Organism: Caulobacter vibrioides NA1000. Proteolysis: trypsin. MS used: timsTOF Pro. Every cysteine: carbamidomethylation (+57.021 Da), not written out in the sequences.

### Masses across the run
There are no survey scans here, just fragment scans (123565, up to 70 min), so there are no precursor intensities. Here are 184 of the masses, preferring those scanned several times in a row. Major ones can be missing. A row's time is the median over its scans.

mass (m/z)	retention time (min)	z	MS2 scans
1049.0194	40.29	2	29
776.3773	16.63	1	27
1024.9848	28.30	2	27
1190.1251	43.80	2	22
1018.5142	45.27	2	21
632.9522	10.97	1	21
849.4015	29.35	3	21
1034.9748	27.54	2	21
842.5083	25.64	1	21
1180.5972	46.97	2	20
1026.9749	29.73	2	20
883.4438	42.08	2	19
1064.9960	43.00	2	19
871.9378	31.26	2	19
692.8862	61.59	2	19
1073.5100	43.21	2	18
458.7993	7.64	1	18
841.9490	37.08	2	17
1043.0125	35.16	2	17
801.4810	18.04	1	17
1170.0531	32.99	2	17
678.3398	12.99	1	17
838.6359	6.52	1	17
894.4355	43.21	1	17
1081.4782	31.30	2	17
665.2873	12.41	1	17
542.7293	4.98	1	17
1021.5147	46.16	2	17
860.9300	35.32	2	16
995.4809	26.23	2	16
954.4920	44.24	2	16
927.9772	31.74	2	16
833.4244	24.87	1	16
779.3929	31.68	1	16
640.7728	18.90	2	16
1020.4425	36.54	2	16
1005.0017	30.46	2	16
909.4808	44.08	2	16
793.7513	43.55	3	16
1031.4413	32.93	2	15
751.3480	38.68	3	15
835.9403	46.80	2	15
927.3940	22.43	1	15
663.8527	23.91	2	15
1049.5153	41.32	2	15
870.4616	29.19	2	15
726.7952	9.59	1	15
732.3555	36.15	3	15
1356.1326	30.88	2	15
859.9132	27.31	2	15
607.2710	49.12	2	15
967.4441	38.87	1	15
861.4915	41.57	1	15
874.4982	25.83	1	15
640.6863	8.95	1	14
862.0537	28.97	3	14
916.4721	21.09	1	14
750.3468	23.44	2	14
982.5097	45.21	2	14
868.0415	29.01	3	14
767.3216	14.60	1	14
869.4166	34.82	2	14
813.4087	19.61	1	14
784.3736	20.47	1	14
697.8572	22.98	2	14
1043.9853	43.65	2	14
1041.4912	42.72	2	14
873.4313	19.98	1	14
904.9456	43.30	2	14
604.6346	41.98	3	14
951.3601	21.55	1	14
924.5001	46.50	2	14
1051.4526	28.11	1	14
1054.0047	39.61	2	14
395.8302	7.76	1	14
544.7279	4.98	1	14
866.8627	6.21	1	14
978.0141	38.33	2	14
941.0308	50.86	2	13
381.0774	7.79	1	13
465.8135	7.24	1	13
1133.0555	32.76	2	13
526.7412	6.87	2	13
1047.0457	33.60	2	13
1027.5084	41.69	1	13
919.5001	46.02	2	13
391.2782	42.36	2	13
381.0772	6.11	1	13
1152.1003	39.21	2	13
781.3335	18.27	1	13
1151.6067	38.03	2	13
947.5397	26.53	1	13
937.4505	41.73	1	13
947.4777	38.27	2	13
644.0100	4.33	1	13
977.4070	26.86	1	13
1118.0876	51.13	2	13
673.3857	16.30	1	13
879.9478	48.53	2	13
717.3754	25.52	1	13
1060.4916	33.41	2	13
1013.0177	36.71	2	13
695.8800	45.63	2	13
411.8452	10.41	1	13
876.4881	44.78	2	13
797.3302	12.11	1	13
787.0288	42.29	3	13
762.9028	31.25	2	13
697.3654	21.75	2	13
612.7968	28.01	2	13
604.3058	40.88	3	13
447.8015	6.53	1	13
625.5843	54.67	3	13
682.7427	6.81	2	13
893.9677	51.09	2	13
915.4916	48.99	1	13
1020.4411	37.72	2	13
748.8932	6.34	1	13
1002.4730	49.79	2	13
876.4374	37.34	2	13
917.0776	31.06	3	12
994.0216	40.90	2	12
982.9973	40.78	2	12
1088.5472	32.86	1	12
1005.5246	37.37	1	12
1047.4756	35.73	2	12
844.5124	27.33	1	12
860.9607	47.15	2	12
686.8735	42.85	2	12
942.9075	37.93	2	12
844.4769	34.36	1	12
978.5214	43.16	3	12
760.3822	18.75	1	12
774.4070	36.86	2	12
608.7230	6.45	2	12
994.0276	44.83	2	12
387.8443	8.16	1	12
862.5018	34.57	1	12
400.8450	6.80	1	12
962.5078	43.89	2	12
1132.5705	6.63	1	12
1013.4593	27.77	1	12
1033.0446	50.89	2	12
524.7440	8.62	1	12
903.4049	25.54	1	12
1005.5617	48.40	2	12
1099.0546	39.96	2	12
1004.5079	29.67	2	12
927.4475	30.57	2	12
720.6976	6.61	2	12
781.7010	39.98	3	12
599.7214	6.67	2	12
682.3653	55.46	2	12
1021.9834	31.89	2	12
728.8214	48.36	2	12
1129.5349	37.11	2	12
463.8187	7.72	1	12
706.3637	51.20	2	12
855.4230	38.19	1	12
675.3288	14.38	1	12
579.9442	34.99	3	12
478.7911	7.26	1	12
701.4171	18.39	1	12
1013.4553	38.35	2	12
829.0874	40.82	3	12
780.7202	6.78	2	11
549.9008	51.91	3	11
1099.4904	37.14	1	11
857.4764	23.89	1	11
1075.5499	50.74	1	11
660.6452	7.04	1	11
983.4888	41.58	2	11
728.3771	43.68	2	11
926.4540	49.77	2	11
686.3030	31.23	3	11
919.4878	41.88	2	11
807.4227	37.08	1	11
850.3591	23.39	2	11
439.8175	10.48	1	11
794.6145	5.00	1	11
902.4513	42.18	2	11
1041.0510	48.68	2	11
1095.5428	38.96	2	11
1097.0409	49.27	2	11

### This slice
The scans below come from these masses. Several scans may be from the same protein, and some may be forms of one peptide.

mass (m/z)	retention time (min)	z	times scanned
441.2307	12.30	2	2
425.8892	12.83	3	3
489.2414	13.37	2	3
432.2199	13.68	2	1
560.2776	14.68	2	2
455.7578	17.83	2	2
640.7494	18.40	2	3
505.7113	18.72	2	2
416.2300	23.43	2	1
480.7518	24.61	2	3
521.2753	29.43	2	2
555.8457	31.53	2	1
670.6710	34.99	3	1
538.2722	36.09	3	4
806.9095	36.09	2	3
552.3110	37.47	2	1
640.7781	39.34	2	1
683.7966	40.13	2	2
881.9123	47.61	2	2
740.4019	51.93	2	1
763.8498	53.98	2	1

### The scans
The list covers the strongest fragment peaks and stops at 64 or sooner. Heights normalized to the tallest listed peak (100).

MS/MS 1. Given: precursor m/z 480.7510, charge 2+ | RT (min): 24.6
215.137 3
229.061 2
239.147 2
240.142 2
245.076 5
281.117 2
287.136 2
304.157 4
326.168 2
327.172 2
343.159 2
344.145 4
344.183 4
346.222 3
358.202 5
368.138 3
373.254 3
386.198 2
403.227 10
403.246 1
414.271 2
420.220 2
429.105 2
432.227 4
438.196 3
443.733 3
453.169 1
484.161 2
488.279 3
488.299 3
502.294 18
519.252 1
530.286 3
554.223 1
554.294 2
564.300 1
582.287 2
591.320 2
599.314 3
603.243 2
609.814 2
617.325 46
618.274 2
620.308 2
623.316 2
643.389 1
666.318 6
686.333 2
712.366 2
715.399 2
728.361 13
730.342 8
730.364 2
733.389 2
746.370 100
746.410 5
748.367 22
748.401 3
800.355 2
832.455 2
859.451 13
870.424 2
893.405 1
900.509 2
Top candidate: TLEDVVRE, 99%
From: Pole-organizing protein popZ (popZ, A0A0H3C7Y4)
Fragment annotation: y(2) 304.157, y(3) 403.227, y(4) 502.294, y(5) 617.325, y(6) 746.370, y(7) 859.451, b(2) 215.137, b(3) 344.183, y(2)-NH3 287.136, y(3)-NH3 386.198, y(5)-H2O 599.314, y(6)-H2O 728.361, b(3)-H2O 326.168, internal ED 245.076, internal EDV 344.145

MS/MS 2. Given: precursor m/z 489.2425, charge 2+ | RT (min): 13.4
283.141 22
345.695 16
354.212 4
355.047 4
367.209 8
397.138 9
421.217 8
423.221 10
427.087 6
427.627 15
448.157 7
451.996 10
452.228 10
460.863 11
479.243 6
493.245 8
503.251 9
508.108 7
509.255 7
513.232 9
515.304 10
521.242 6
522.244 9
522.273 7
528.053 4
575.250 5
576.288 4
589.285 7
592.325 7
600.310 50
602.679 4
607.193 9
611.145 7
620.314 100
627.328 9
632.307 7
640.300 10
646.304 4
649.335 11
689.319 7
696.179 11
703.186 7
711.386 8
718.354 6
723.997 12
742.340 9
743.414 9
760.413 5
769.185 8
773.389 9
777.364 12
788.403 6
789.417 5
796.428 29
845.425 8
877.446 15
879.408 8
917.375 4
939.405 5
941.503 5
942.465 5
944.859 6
Top candidate: VTGHGPAPAGGG, 75%
From: Cold shock protein (cspC, D9HP82), if the peptide is right
Fragment annotation: y(10) 777.364, b(5) 452.228, b(7) 620.314, b(9) 788.403, b(10) 845.425, b(10)^2 423.221, a(9) 760.413, internal PAGG 283.141

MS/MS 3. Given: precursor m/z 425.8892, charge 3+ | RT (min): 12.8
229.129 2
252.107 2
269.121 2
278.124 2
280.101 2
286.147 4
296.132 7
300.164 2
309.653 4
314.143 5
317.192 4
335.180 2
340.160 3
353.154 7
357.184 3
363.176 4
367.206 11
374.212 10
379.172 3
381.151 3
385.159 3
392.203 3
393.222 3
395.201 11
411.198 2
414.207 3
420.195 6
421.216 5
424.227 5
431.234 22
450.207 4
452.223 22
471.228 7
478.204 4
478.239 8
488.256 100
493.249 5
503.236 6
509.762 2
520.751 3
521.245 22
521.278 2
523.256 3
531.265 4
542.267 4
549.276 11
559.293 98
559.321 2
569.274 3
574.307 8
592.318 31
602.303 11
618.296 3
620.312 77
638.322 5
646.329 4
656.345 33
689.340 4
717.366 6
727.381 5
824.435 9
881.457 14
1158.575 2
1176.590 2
Top candidate: VTGHGPAPAGGGAAR, 99%
From: Cold shock protein (cspC, D9HP82)
Fragment annotation: y(3) 317.192, y(4) 374.212, y(5) 431.234, y(6) 488.256, y(7) 559.293, y(8) 656.345, y(9) 727.381, y(10) 824.435, y(11) 881.457, y(12)^2 509.762, y(14) 1176.590, b(4) 395.201, b(5) 452.223, b(6) 549.276, b(7) 620.312, b(8) 717.366, y(2)-NH3 229.129, y(3)-NH3 300.164, y(4)-NH3 357.184, y(5)-NH3 414.207, y(6)-NH3 471.228, y(7)-NH3 542.267, y(14)-H2O 1158.575, b(6)-H2O 531.265, b(7)-H2O 602.303, a(4) 367.206, a(5) 424.227, a(6) 521.278, a(7) 592.318, internal GHG 252.107, internal TGH-H2O 278.124, internal TGH 296.132, internal PAGGG 340.160, internal TGHG 353.154, internal HGPA 363.176, internal PAGGGA 411.198

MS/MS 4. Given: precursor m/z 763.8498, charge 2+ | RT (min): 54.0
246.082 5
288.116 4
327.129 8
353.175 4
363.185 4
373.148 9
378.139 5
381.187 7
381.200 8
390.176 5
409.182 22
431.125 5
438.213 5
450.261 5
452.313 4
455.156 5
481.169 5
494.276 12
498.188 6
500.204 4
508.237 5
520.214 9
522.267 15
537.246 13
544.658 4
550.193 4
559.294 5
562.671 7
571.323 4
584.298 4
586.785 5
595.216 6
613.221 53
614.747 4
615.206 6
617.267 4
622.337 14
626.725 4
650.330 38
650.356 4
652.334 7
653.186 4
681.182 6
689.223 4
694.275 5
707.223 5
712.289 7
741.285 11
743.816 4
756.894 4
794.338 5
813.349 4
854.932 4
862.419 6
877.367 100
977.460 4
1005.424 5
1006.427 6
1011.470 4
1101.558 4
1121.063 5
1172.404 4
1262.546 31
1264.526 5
Top candidate: GFGFIQPDNGGGDVF, 80%
From: Cold shock protein (cspC, D9HP82), if the peptide is right
Fragment annotation: y(9) 877.367, y(10) 1005.424, b(4) 409.182, b(5) 522.267, b(6) 650.330, b(8) 862.419, b(13) 1262.546, a(5) 494.276, a(6) 622.337, internal PDN 327.129, y(10) iso1 1006.427

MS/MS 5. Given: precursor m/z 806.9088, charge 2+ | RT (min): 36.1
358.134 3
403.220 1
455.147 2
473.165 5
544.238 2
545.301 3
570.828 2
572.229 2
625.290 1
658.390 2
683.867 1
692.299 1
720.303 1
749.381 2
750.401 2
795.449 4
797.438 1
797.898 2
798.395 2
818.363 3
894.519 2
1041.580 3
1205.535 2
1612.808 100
Top candidate: DGGQDVFVHIAAVER, 99%
From: Cold shock protein (cspC, D9HP82)
Fragment annotation: y(5) 545.301, y(6) 658.390, y(7) 795.449, y(8) 894.519, y(9) 1041.580, y(10)^2 570.828, y(14)^2 749.381, b(4) 358.134, b(5) 473.165, b(6) 572.229, b(8) 818.363, y(12)-NH3^2 683.867, b(5)-H2O 455.147, a(6) 544.238, parent-H2O^2 797.898, parent-NH3^2 798.395, parent 1612.808

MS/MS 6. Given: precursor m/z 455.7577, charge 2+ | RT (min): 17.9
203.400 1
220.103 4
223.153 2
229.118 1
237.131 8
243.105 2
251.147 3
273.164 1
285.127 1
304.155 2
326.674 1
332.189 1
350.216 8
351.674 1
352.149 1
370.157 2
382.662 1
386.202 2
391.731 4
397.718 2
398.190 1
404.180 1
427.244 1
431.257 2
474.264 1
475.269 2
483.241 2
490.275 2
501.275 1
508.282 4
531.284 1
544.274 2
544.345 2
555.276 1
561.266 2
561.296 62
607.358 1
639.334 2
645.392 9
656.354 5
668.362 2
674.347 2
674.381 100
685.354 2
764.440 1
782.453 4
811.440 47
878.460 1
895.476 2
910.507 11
Top candidate: VHISAVER, 99%
From: Cold shock protein (cspC, D9HP82)
Fragment annotation: y(2) 304.155, y(4) 474.264, y(5) 561.296, y(6) 674.381, y(7) 811.440, b(2) 237.131, b(3) 350.216, b(5) 508.282, b(6) 607.358, y(3)-NH3 386.202, y(4)-NH3^2 229.118, y(5)-NH3 544.274, y(7)-NH3^2 397.718, b(5)-H2O 490.275, parent 910.507, internal HI-CO 223.153, internal HI 251.147

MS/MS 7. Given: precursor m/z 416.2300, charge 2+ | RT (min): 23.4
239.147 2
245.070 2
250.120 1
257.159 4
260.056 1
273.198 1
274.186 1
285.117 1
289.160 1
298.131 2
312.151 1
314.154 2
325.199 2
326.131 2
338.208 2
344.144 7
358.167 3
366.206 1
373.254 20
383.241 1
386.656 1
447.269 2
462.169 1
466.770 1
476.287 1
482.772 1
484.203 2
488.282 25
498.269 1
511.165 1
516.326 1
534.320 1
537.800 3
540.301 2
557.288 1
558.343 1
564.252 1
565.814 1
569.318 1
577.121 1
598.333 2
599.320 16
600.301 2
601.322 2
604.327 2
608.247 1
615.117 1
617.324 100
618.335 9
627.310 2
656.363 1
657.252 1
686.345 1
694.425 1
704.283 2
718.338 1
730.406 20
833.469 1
Compared with scan 1, this peptide measures about 129.04 Da lighter. Shifted by that mass: scan 1's y(3) to 274.186 (y(2) here), y(4) to 373.254 (y(3) here), y(5) to 488.282 (y(4) here), y(6) to 617.324 (y(5) here), y(7) to 730.406 (y(6) here).
Top candidate: TLEDVVR, 99%
From: Pole-organizing protein popZ (popZ, A0A0H3C7Y4)
Fragment annotation: y(2) 274.186, y(3) 373.254, y(4) 488.282, y(5) 617.324, y(6) 730.406, y(2)-NH3 257.159, y(5)-NH3 600.301, internal EDV-H2O 326.131, internal EDV 344.144

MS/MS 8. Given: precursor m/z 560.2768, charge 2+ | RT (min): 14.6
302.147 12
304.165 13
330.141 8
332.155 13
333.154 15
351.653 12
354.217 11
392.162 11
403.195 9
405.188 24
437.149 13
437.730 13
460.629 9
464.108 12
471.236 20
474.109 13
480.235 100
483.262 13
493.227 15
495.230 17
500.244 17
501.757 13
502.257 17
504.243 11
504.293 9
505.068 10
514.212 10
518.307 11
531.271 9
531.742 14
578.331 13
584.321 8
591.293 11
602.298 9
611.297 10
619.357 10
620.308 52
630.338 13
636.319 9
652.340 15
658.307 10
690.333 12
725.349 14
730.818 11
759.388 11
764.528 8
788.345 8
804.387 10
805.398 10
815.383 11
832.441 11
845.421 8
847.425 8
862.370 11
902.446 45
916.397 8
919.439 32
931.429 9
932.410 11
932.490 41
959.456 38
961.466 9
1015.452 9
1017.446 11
Against scan 3, the neutral mass is about 156.11 Da lighter. Shared peaks include scan 3's b(7). Moved by the same mass: scan 3's y(6) to 332.155 (y(5) here), y(7) to 403.195 (y(6) here), y(8) to 500.244 (y(7) here), y(11) to 725.349 (y(10) here).
Top candidate: VTGHGPAPAGGGAA, 99%
From: Cold shock protein (cspC, D9HP82)
Fragment annotation: y(5) 332.155, y(6) 403.195, y(7) 500.244, y(10) 725.349, y(12) 919.439, b(7) 620.308, b(10) 845.421, b(11) 902.446, b(12) 959.456, b(12)^2 480.235, b(6)-H2O 531.271, b(7)-H2O 602.298, b(12)-H2O^2 471.236

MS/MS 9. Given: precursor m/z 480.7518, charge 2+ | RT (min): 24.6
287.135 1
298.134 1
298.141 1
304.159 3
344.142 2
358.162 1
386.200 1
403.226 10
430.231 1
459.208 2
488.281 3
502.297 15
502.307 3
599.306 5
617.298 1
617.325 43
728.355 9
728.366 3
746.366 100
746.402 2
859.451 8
Same precursor as scan 1 and at about the same time. Shared peaks include that scan's y(2), y(3), y(4), y(5), y(6) and y(7).
Top candidate: TLEDVVRE, 99%
From: Pole-organizing protein popZ (popZ, A0A0H3C7Y4)
Fragment annotation: y(2) 304.159, y(3) 403.226, y(4) 502.297, y(5) 617.325, y(6) 746.366, y(7) 859.451, y(7)^2 430.231, b(4) 459.208, y(2)-NH3 287.135, y(3)-NH3 386.200, y(6)-H2O 728.355, internal EDV 344.142, internal LED 358.162

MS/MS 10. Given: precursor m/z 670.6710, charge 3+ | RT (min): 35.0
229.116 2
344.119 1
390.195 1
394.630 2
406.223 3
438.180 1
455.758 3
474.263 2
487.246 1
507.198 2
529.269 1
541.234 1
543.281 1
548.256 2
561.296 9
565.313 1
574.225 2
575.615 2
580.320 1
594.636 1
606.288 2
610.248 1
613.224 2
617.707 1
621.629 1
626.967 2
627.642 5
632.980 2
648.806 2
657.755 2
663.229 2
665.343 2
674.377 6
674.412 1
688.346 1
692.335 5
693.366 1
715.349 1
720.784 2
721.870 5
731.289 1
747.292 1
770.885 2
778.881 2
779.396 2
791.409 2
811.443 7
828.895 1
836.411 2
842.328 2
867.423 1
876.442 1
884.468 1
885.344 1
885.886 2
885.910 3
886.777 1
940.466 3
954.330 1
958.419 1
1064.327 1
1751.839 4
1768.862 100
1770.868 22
Against scan 6, this peptide measures about 1099.49 Da heavier. Recurring here: scan 6's y(4), y(5), y(6) and y(7).
Top candidate: IQPDNGGGDVFVHISAVER, 99%
From: Cold shock protein (cspC, D9HP82)
Fragment annotation: y(4) 474.263, y(5) 561.296, y(6) 674.377, y(7) 811.443, y(7)^2 406.223, y(8)^2 455.758, y(13)^2 693.366, y(14)^2 721.870, y(15)^2 778.881, y(16)^2 836.411, y(17) 1768.862, y(18)^3 632.980, y(5)-H2O 543.281, y(17)-NH3 1751.839, y(18)-NH3^2 940.466, internal VE 229.116, internal DNGG 344.119

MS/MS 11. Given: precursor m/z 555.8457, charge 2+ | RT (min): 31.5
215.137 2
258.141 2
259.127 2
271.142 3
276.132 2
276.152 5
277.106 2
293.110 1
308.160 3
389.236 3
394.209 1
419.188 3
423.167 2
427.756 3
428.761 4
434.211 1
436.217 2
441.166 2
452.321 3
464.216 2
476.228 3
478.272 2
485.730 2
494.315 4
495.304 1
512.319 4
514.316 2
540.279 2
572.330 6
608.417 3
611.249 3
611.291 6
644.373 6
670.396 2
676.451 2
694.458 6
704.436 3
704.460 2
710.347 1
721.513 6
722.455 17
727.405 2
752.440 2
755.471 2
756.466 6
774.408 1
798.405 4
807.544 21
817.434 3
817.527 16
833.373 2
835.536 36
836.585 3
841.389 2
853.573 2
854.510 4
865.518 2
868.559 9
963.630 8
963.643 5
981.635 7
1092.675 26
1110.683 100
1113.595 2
Top candidate: ELLRPLLKE, 99%
From: Pole-organizing protein popZ (popZ, A0A0H3C7Y4)
Fragment annotation: y(2) 276.152, y(3) 389.236, y(6) 755.471, y(7) 868.559, y(8) 981.635, b(4) 512.319, b(6) 722.455, b(7) 835.536, b(8) 963.630, y(2)-H2O 258.141, y(2)-NH3 259.127, b(4)-H2O 494.315, b(6)-H2O 704.436, b(7)-H2O 817.527, a(2) 215.137, a(6) 694.458, a(7) 807.544, parent 1110.683, internal PLLK 452.321

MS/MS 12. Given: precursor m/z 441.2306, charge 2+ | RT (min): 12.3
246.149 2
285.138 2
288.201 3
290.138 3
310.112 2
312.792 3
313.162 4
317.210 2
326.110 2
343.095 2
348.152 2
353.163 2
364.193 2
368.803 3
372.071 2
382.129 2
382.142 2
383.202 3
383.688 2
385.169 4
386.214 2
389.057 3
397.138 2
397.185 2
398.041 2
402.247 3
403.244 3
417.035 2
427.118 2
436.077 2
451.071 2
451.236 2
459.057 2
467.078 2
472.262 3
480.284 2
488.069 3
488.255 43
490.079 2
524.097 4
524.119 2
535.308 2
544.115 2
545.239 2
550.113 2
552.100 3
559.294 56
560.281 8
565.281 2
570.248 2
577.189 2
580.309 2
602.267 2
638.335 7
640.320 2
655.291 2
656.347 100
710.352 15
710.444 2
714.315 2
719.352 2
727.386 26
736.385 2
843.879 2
Relative to scan 3, the neutral mass is about 394.20 Da lighter. The peaks in common include that scan's y(6), y(7), y(8) and y(9).
Top candidate: GPAPAGGGAAR, 99%
From: Cold shock protein (cspC, D9HP82)
Fragment annotation: y(6) 488.255, y(7) 559.294, y(8) 656.347, y(9) 727.386, y(9)^2 364.193, b(6) 451.236, b(8) 565.281, y(9)-NH3 710.352

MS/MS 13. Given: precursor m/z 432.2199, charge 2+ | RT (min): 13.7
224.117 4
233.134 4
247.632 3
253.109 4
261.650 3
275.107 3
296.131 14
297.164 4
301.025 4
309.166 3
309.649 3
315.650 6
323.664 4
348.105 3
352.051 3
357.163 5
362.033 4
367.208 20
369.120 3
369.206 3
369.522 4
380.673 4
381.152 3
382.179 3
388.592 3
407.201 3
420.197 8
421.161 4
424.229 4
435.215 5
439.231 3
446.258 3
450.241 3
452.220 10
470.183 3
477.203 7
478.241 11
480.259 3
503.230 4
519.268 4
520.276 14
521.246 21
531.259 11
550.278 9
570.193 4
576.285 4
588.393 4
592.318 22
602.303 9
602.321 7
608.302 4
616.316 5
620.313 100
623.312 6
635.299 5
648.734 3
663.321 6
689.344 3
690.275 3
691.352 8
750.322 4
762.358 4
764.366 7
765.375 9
Against scan 3, this peptide measures about 412.22 Da lighter. The peaks in common include scan 3's b(5) and b(7). Moved by the same mass: that scan's y(14) to 764.366 (y(9) here).
Top candidate: VTGHGPAPAG, 65%
From: Cold shock protein (cspC, D9HP82), if the peptide is right
Fragment annotation: y(8) 663.321, y(9) 764.366, b(5) 452.220, b(7) 620.313, b(6)-H2O 531.259, b(7)-H2O 602.303, a(5) 424.229, a(7) 592.318

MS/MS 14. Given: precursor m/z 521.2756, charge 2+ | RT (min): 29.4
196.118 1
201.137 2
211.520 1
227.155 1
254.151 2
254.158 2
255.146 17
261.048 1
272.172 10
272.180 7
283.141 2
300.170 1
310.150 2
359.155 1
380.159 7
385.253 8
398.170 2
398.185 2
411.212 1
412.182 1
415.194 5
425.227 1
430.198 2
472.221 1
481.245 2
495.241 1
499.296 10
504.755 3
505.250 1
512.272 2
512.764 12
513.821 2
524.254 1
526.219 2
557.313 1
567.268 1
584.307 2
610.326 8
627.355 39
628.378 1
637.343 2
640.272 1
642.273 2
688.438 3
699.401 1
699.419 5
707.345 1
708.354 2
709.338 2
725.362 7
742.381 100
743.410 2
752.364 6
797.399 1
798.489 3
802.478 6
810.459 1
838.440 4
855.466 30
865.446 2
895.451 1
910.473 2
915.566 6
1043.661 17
Top candidate: WLDQNLPR, 99%
From: Pole-organizing protein popZ (popZ, A0A0H3C7Y4)
Fragment annotation: y(2) 272.172, y(3) 385.253, y(4) 499.296, y(5) 627.355, y(6) 742.381, y(7) 855.466, b(2) 300.170, b(3) 415.194, y(2)-H2O 254.158, y(2)-NH3 255.146, y(5)-NH3 610.326, y(6)-NH3 725.362, y(7)-NH3 838.440, b(5)-NH3 640.272, b(6)-H2O 752.364, parent-H2O^2 512.272, parent-NH3^2 512.764

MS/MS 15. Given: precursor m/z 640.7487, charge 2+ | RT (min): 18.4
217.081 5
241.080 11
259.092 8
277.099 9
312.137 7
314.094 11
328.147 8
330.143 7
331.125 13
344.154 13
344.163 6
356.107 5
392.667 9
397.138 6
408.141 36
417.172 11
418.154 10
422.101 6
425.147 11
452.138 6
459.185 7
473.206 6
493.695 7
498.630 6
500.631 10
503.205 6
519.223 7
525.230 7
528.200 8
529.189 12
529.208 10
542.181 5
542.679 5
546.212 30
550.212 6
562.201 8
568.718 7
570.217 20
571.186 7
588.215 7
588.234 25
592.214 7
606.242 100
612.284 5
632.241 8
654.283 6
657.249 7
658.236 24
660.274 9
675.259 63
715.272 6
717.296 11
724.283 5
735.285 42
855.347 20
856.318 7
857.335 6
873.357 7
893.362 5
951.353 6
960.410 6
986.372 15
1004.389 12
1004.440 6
Top candidate: SDQSQEPTMEE, 99%
From: Pole-organizing protein popZ (popZ, A0A0H3C7Y4)
Fragment annotation: y(2) 277.099, y(3) 408.141, y(5) 606.242, y(6) 735.285, b(3) 331.125, b(4) 418.154, b(5) 546.212, b(6) 675.259, b(8) 873.357, b(9) 1004.389, y(2)-H2O 259.092, y(5)-H2O 588.234, b(3)-NH3 314.094, b(5)-H2O 528.200, b(5)-NH3 529.189, b(6)-H2O 657.249, b(6)-NH3 658.236, b(8)-H2O 855.347, b(8)-NH3 856.318, b(9)-H2O 986.372, parent-NH3^2 632.241, internal EPT 328.147, internal QSQ 344.154, internal EPTM 459.185

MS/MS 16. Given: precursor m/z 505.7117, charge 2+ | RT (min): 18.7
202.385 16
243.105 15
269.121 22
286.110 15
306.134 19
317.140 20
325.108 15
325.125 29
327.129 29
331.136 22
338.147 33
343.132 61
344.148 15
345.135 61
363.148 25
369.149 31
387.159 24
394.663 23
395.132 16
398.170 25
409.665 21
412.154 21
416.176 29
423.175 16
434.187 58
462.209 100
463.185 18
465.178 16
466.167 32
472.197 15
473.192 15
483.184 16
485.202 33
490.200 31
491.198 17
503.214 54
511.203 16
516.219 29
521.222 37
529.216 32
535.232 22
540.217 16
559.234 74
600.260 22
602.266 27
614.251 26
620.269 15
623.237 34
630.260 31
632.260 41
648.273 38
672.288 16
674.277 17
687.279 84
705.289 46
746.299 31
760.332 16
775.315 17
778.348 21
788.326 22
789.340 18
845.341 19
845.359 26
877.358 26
Top candidate: GGGGGGFSAGTGE, 99%
From: Cold shock protein (cspC, D9HP82)
Fragment annotation: y(3) 306.134, y(4) 363.148, y(5) 434.187, y(6) 521.222, b(5) 286.110, b(6) 343.132, b(7) 490.200, b(9) 648.273, b(10) 705.289, y(4)-H2O 345.135, y(5)-H2O 416.176, y(6)-H2O 503.214, b(6)-H2O 325.125, b(7)-H2O 472.197, b(8)-H2O 559.234, b(9)-H2O 630.260, b(10)-H2O 687.279, b(11)-H2O 788.326, b(12)-H2O 845.359, a(9) 620.269, internal SAGT 317.140

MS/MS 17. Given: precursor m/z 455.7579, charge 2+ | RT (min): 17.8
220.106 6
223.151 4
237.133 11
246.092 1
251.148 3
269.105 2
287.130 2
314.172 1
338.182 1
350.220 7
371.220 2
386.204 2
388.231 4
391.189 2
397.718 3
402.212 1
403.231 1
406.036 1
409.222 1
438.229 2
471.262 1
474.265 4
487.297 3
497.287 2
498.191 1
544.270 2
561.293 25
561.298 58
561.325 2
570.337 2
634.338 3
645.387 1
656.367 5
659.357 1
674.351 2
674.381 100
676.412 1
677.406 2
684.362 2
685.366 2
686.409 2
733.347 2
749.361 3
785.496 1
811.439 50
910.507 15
The same precursor as scan 6 and at about the same time. Recurring here: scan 6's b(2), b(3), y(4), y(5), y(6) and y(7).
Top candidate: VHISAVER, 99%
From: Cold shock protein (cspC, D9HP82)
Fragment annotation: y(3) 403.231, y(4) 474.265, y(5) 561.298, y(6) 674.381, y(7) 811.439, b(2) 237.133, b(3) 350.220, y(3)-NH3 386.204, y(5)-NH3 544.270, y(6)-H2O 656.367, parent 910.507, internal HI 251.148, internal HIS 338.182

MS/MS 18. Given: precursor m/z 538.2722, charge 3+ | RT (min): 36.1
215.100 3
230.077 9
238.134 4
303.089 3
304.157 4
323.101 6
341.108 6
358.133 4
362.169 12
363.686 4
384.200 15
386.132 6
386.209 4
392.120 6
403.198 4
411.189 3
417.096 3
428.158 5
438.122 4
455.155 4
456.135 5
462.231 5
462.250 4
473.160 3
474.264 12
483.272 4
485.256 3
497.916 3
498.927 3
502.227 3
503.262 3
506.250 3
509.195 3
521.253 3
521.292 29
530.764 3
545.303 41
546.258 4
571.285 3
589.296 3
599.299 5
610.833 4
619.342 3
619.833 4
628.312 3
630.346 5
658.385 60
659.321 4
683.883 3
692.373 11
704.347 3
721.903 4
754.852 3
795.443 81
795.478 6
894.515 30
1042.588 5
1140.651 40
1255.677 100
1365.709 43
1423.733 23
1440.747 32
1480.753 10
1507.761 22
The same neutral mass as scan 5, at another charge and at about the same time. Shared peaks include that scan's b(4), b(5), y(5), y(6), y(7) and y(8).
Top candidate: DGGQDVFVHIAAVER, 99%
From: Cold shock protein (cspC, D9HP82)
Fragment annotation: y(2) 304.157, y(4) 474.264, y(5) 545.303, y(6) 658.385, y(7) 795.443, y(8) 894.515, y(9)^2 521.292, y(10) 1140.651, y(11) 1255.677, y(12)^2 692.373, y(13) 1440.747, b(3) 230.077, b(4) 358.133, b(5) 473.160, y(3)-NH3 386.209, y(11)-H2O^2 619.342, y(11)-NH3^2 619.833, y(12)-H2O 1365.709, y(13)-NH3 1423.733, y(14)-NH3 1480.753, b(4)-NH3 341.108, b(5)-H2O 455.155, b(5)-NH3 456.135, internal DV 215.100, internal DVF 362.169, internal FVH 384.200, internal VFVH 483.272

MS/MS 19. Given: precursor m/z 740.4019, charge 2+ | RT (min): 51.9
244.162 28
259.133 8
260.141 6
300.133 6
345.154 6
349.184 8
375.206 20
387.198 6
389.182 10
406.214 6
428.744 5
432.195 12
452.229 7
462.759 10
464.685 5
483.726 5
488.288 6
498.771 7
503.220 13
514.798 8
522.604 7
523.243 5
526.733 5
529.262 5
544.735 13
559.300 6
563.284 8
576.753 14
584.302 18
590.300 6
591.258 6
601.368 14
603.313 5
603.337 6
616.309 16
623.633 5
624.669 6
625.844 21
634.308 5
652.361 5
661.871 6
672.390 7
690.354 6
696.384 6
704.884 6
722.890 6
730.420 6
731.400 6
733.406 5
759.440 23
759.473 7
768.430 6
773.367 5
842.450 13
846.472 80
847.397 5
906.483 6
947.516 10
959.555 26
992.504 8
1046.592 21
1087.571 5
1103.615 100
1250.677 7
Top candidate: ASAFGSLSSALLMPK, 90%
From: Pole-organizing protein popZ (popZ, A0A0H3C7Y4)
Fragment annotation: y(2) 244.162, y(3) 375.206, y(4) 488.288, y(5) 601.368, y(7) 759.440, y(8) 846.472, y(9) 959.555, y(10) 1046.592, y(11) 1103.615, y(12) 1250.677, y(12)^2 625.844, y(14)^2 704.884, b(7) 634.308, b(11) 992.504, y(10)-H2O^2 514.798, y(13)-H2O^2 652.361, b(6)-H2O 503.220, b(7)-H2O 616.309, b(12)-H2O 1087.571, parent-H2O^2 731.400

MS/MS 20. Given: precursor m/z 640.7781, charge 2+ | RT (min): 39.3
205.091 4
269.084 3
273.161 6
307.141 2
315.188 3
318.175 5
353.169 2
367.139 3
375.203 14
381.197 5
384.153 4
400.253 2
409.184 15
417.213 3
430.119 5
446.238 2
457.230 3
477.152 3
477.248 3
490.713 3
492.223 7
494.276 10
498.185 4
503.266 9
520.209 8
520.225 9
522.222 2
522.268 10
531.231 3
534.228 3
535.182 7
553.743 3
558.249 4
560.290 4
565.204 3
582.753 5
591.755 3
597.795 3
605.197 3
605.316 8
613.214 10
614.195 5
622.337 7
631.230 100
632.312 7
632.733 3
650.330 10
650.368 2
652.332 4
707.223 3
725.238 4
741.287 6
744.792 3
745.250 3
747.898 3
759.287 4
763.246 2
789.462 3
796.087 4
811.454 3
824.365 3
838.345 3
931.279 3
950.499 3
Top candidate: GFGFIQPDNGGGD, 70%
From: Cold shock protein (cspC, D9HP82), if the peptide is right
Fragment annotation: y(7) 631.230, y(8) 759.287, b(4) 409.184, b(5) 522.268, b(6) 650.330, y(7)-H2O 613.214, y(7)-NH3 614.195, b(6)-H2O 632.312, a(5) 494.276, internal PDNG 384.153, internal GFIQ 446.238

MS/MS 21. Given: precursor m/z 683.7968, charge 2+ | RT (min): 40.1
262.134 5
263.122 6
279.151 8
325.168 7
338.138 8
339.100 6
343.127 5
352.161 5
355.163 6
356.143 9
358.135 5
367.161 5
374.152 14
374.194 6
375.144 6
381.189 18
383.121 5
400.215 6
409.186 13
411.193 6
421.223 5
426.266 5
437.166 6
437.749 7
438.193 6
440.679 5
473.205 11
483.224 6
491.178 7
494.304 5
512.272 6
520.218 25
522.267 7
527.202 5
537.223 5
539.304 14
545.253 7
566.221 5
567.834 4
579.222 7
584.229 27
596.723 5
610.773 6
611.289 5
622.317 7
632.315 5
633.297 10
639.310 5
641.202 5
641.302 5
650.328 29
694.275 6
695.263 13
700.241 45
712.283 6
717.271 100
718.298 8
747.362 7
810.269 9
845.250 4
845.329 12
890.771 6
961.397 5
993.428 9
Top candidate: GFGFIQPEDGGQD, 80%
From: Cold shock protein (cspC, D9HP82), if the peptide is right
Fragment annotation: y(5) 491.178, y(7) 717.271, y(8) 845.329, b(4) 409.186, b(5) 522.267, b(6) 650.328, y(4)-H2O 358.135, y(7)-NH3 700.241, b(6)-H2O 632.315, b(6)-NH3 633.297, a(4) 381.189, internal QPE 355.163, internal PEDGGQ 584.229

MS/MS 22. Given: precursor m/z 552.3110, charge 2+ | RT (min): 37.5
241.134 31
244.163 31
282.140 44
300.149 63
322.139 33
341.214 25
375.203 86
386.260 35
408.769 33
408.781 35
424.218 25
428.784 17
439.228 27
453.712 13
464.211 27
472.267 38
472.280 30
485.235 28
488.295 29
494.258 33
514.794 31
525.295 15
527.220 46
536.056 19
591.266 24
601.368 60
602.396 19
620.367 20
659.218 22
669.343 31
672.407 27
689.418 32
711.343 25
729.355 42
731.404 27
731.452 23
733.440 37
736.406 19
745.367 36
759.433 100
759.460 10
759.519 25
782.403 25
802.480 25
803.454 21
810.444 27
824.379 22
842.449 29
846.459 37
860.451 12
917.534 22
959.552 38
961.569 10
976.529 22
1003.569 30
Against scan 19, this peptide measures about 376.18 Da lighter. Recurring here: that scan's y(2), y(3), y(5), y(7), y(8) and y(9).
Top candidate: GSLSSALLMPK, 99%
From: Pole-organizing protein popZ (popZ, A0A0H3C7Y4)
Fragment annotation: y(2) 244.163, y(3) 375.203, y(5) 601.368, y(6) 672.407, y(7) 759.433, y(8) 846.459, y(9) 959.552, b(9) 860.451, y(10)-H2O^2 514.794, b(6)-H2O 485.235, b(9)-H2O 842.449

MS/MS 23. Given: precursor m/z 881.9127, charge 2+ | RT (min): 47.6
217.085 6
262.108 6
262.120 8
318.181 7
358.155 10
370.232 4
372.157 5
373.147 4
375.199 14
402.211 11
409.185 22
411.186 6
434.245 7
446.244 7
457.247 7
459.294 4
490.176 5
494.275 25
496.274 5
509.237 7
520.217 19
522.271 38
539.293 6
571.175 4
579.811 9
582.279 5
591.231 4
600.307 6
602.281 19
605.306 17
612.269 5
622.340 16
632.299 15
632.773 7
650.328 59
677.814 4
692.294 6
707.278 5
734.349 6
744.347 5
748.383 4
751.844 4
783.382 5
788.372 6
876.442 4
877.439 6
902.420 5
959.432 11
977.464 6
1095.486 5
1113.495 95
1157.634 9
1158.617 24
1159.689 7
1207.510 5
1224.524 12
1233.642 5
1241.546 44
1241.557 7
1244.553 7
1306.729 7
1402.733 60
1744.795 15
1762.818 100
Top candidate: GFGFIQPDNGGGDVFVH, 85%
From: Cold shock protein (cspC, D9HP82)
Fragment annotation: y(3) 402.211, y(11) 1113.495, y(12) 1241.557, y(13)^2 677.814, b(3) 262.120, b(4) 409.185, b(5) 522.271, b(6) 650.328, y(11)-H2O 1095.486, y(12)-NH3 1224.524, y(12)-H2O^2 612.269, b(9)-NH3 959.432, b(13)-H2O 1244.553, a(5) 494.275, parent 1762.818, internal GFI 318.181

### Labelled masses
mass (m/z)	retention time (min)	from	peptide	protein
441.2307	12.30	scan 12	GPAPAGGGAAR	cspC
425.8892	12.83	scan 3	VTGHGPAPAGGGAAR	cspC
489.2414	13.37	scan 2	VTGHGPAPAGGG (uncertain)	cspC, if the peptide is right
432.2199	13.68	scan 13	VTGHGPAPAG (uncertain)	cspC, if the peptide is right
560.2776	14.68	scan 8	VTGHGPAPAGGGAA	cspC
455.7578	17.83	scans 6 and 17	VHISAVER	cspC
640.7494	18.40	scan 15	SDQSQEPTMEE	popZ
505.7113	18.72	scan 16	GGGGGGFSAGTGE	cspC
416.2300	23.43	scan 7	TLEDVVR	popZ
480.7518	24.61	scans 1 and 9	TLEDVVRE	popZ
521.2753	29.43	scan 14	WLDQNLPR	popZ
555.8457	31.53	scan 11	ELLRPLLKE	popZ
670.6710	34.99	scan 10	IQPDNGGGDVFVHISAVER	cspC
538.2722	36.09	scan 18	DGGQDVFVHIAAVER	cspC
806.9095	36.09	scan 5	DGGQDVFVHIAAVER	cspC
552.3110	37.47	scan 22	GSLSSALLMPK	popZ
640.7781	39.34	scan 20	GFGFIQPDNGGGD (uncertain)	cspC, if the peptide is right
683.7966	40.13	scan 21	GFGFIQPEDGGQD (uncertain)	cspC, if the peptide is right
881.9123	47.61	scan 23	GFGFIQPDNGGGDVFVH	cspC
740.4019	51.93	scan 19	ASAFGSLSSALLMPK	popZ
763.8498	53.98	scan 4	GFGFIQPDNGGGDVF (uncertain)	cspC, if the peptide is right

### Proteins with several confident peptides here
- Scans 1, 7, 9, 11, 14, 15, 19 and 22: 7 peptides of Pole-organizing protein popZ (popZ, A0A0H3C7Y4). These scans cover residues 2-12, 117-131 and 135-158 of its 177 residues.
- Scans 3, 5, 6, 8, 10, 12, 16, 17, 18 and 23: 8 peptides of Cold shock protein (cspC, D9HP82). These scans cover residues 22-36, 68-82, 95-107 and 121-143 of its 176 residues. Scans 2, 4, 13, 20 and 21 may belong here too.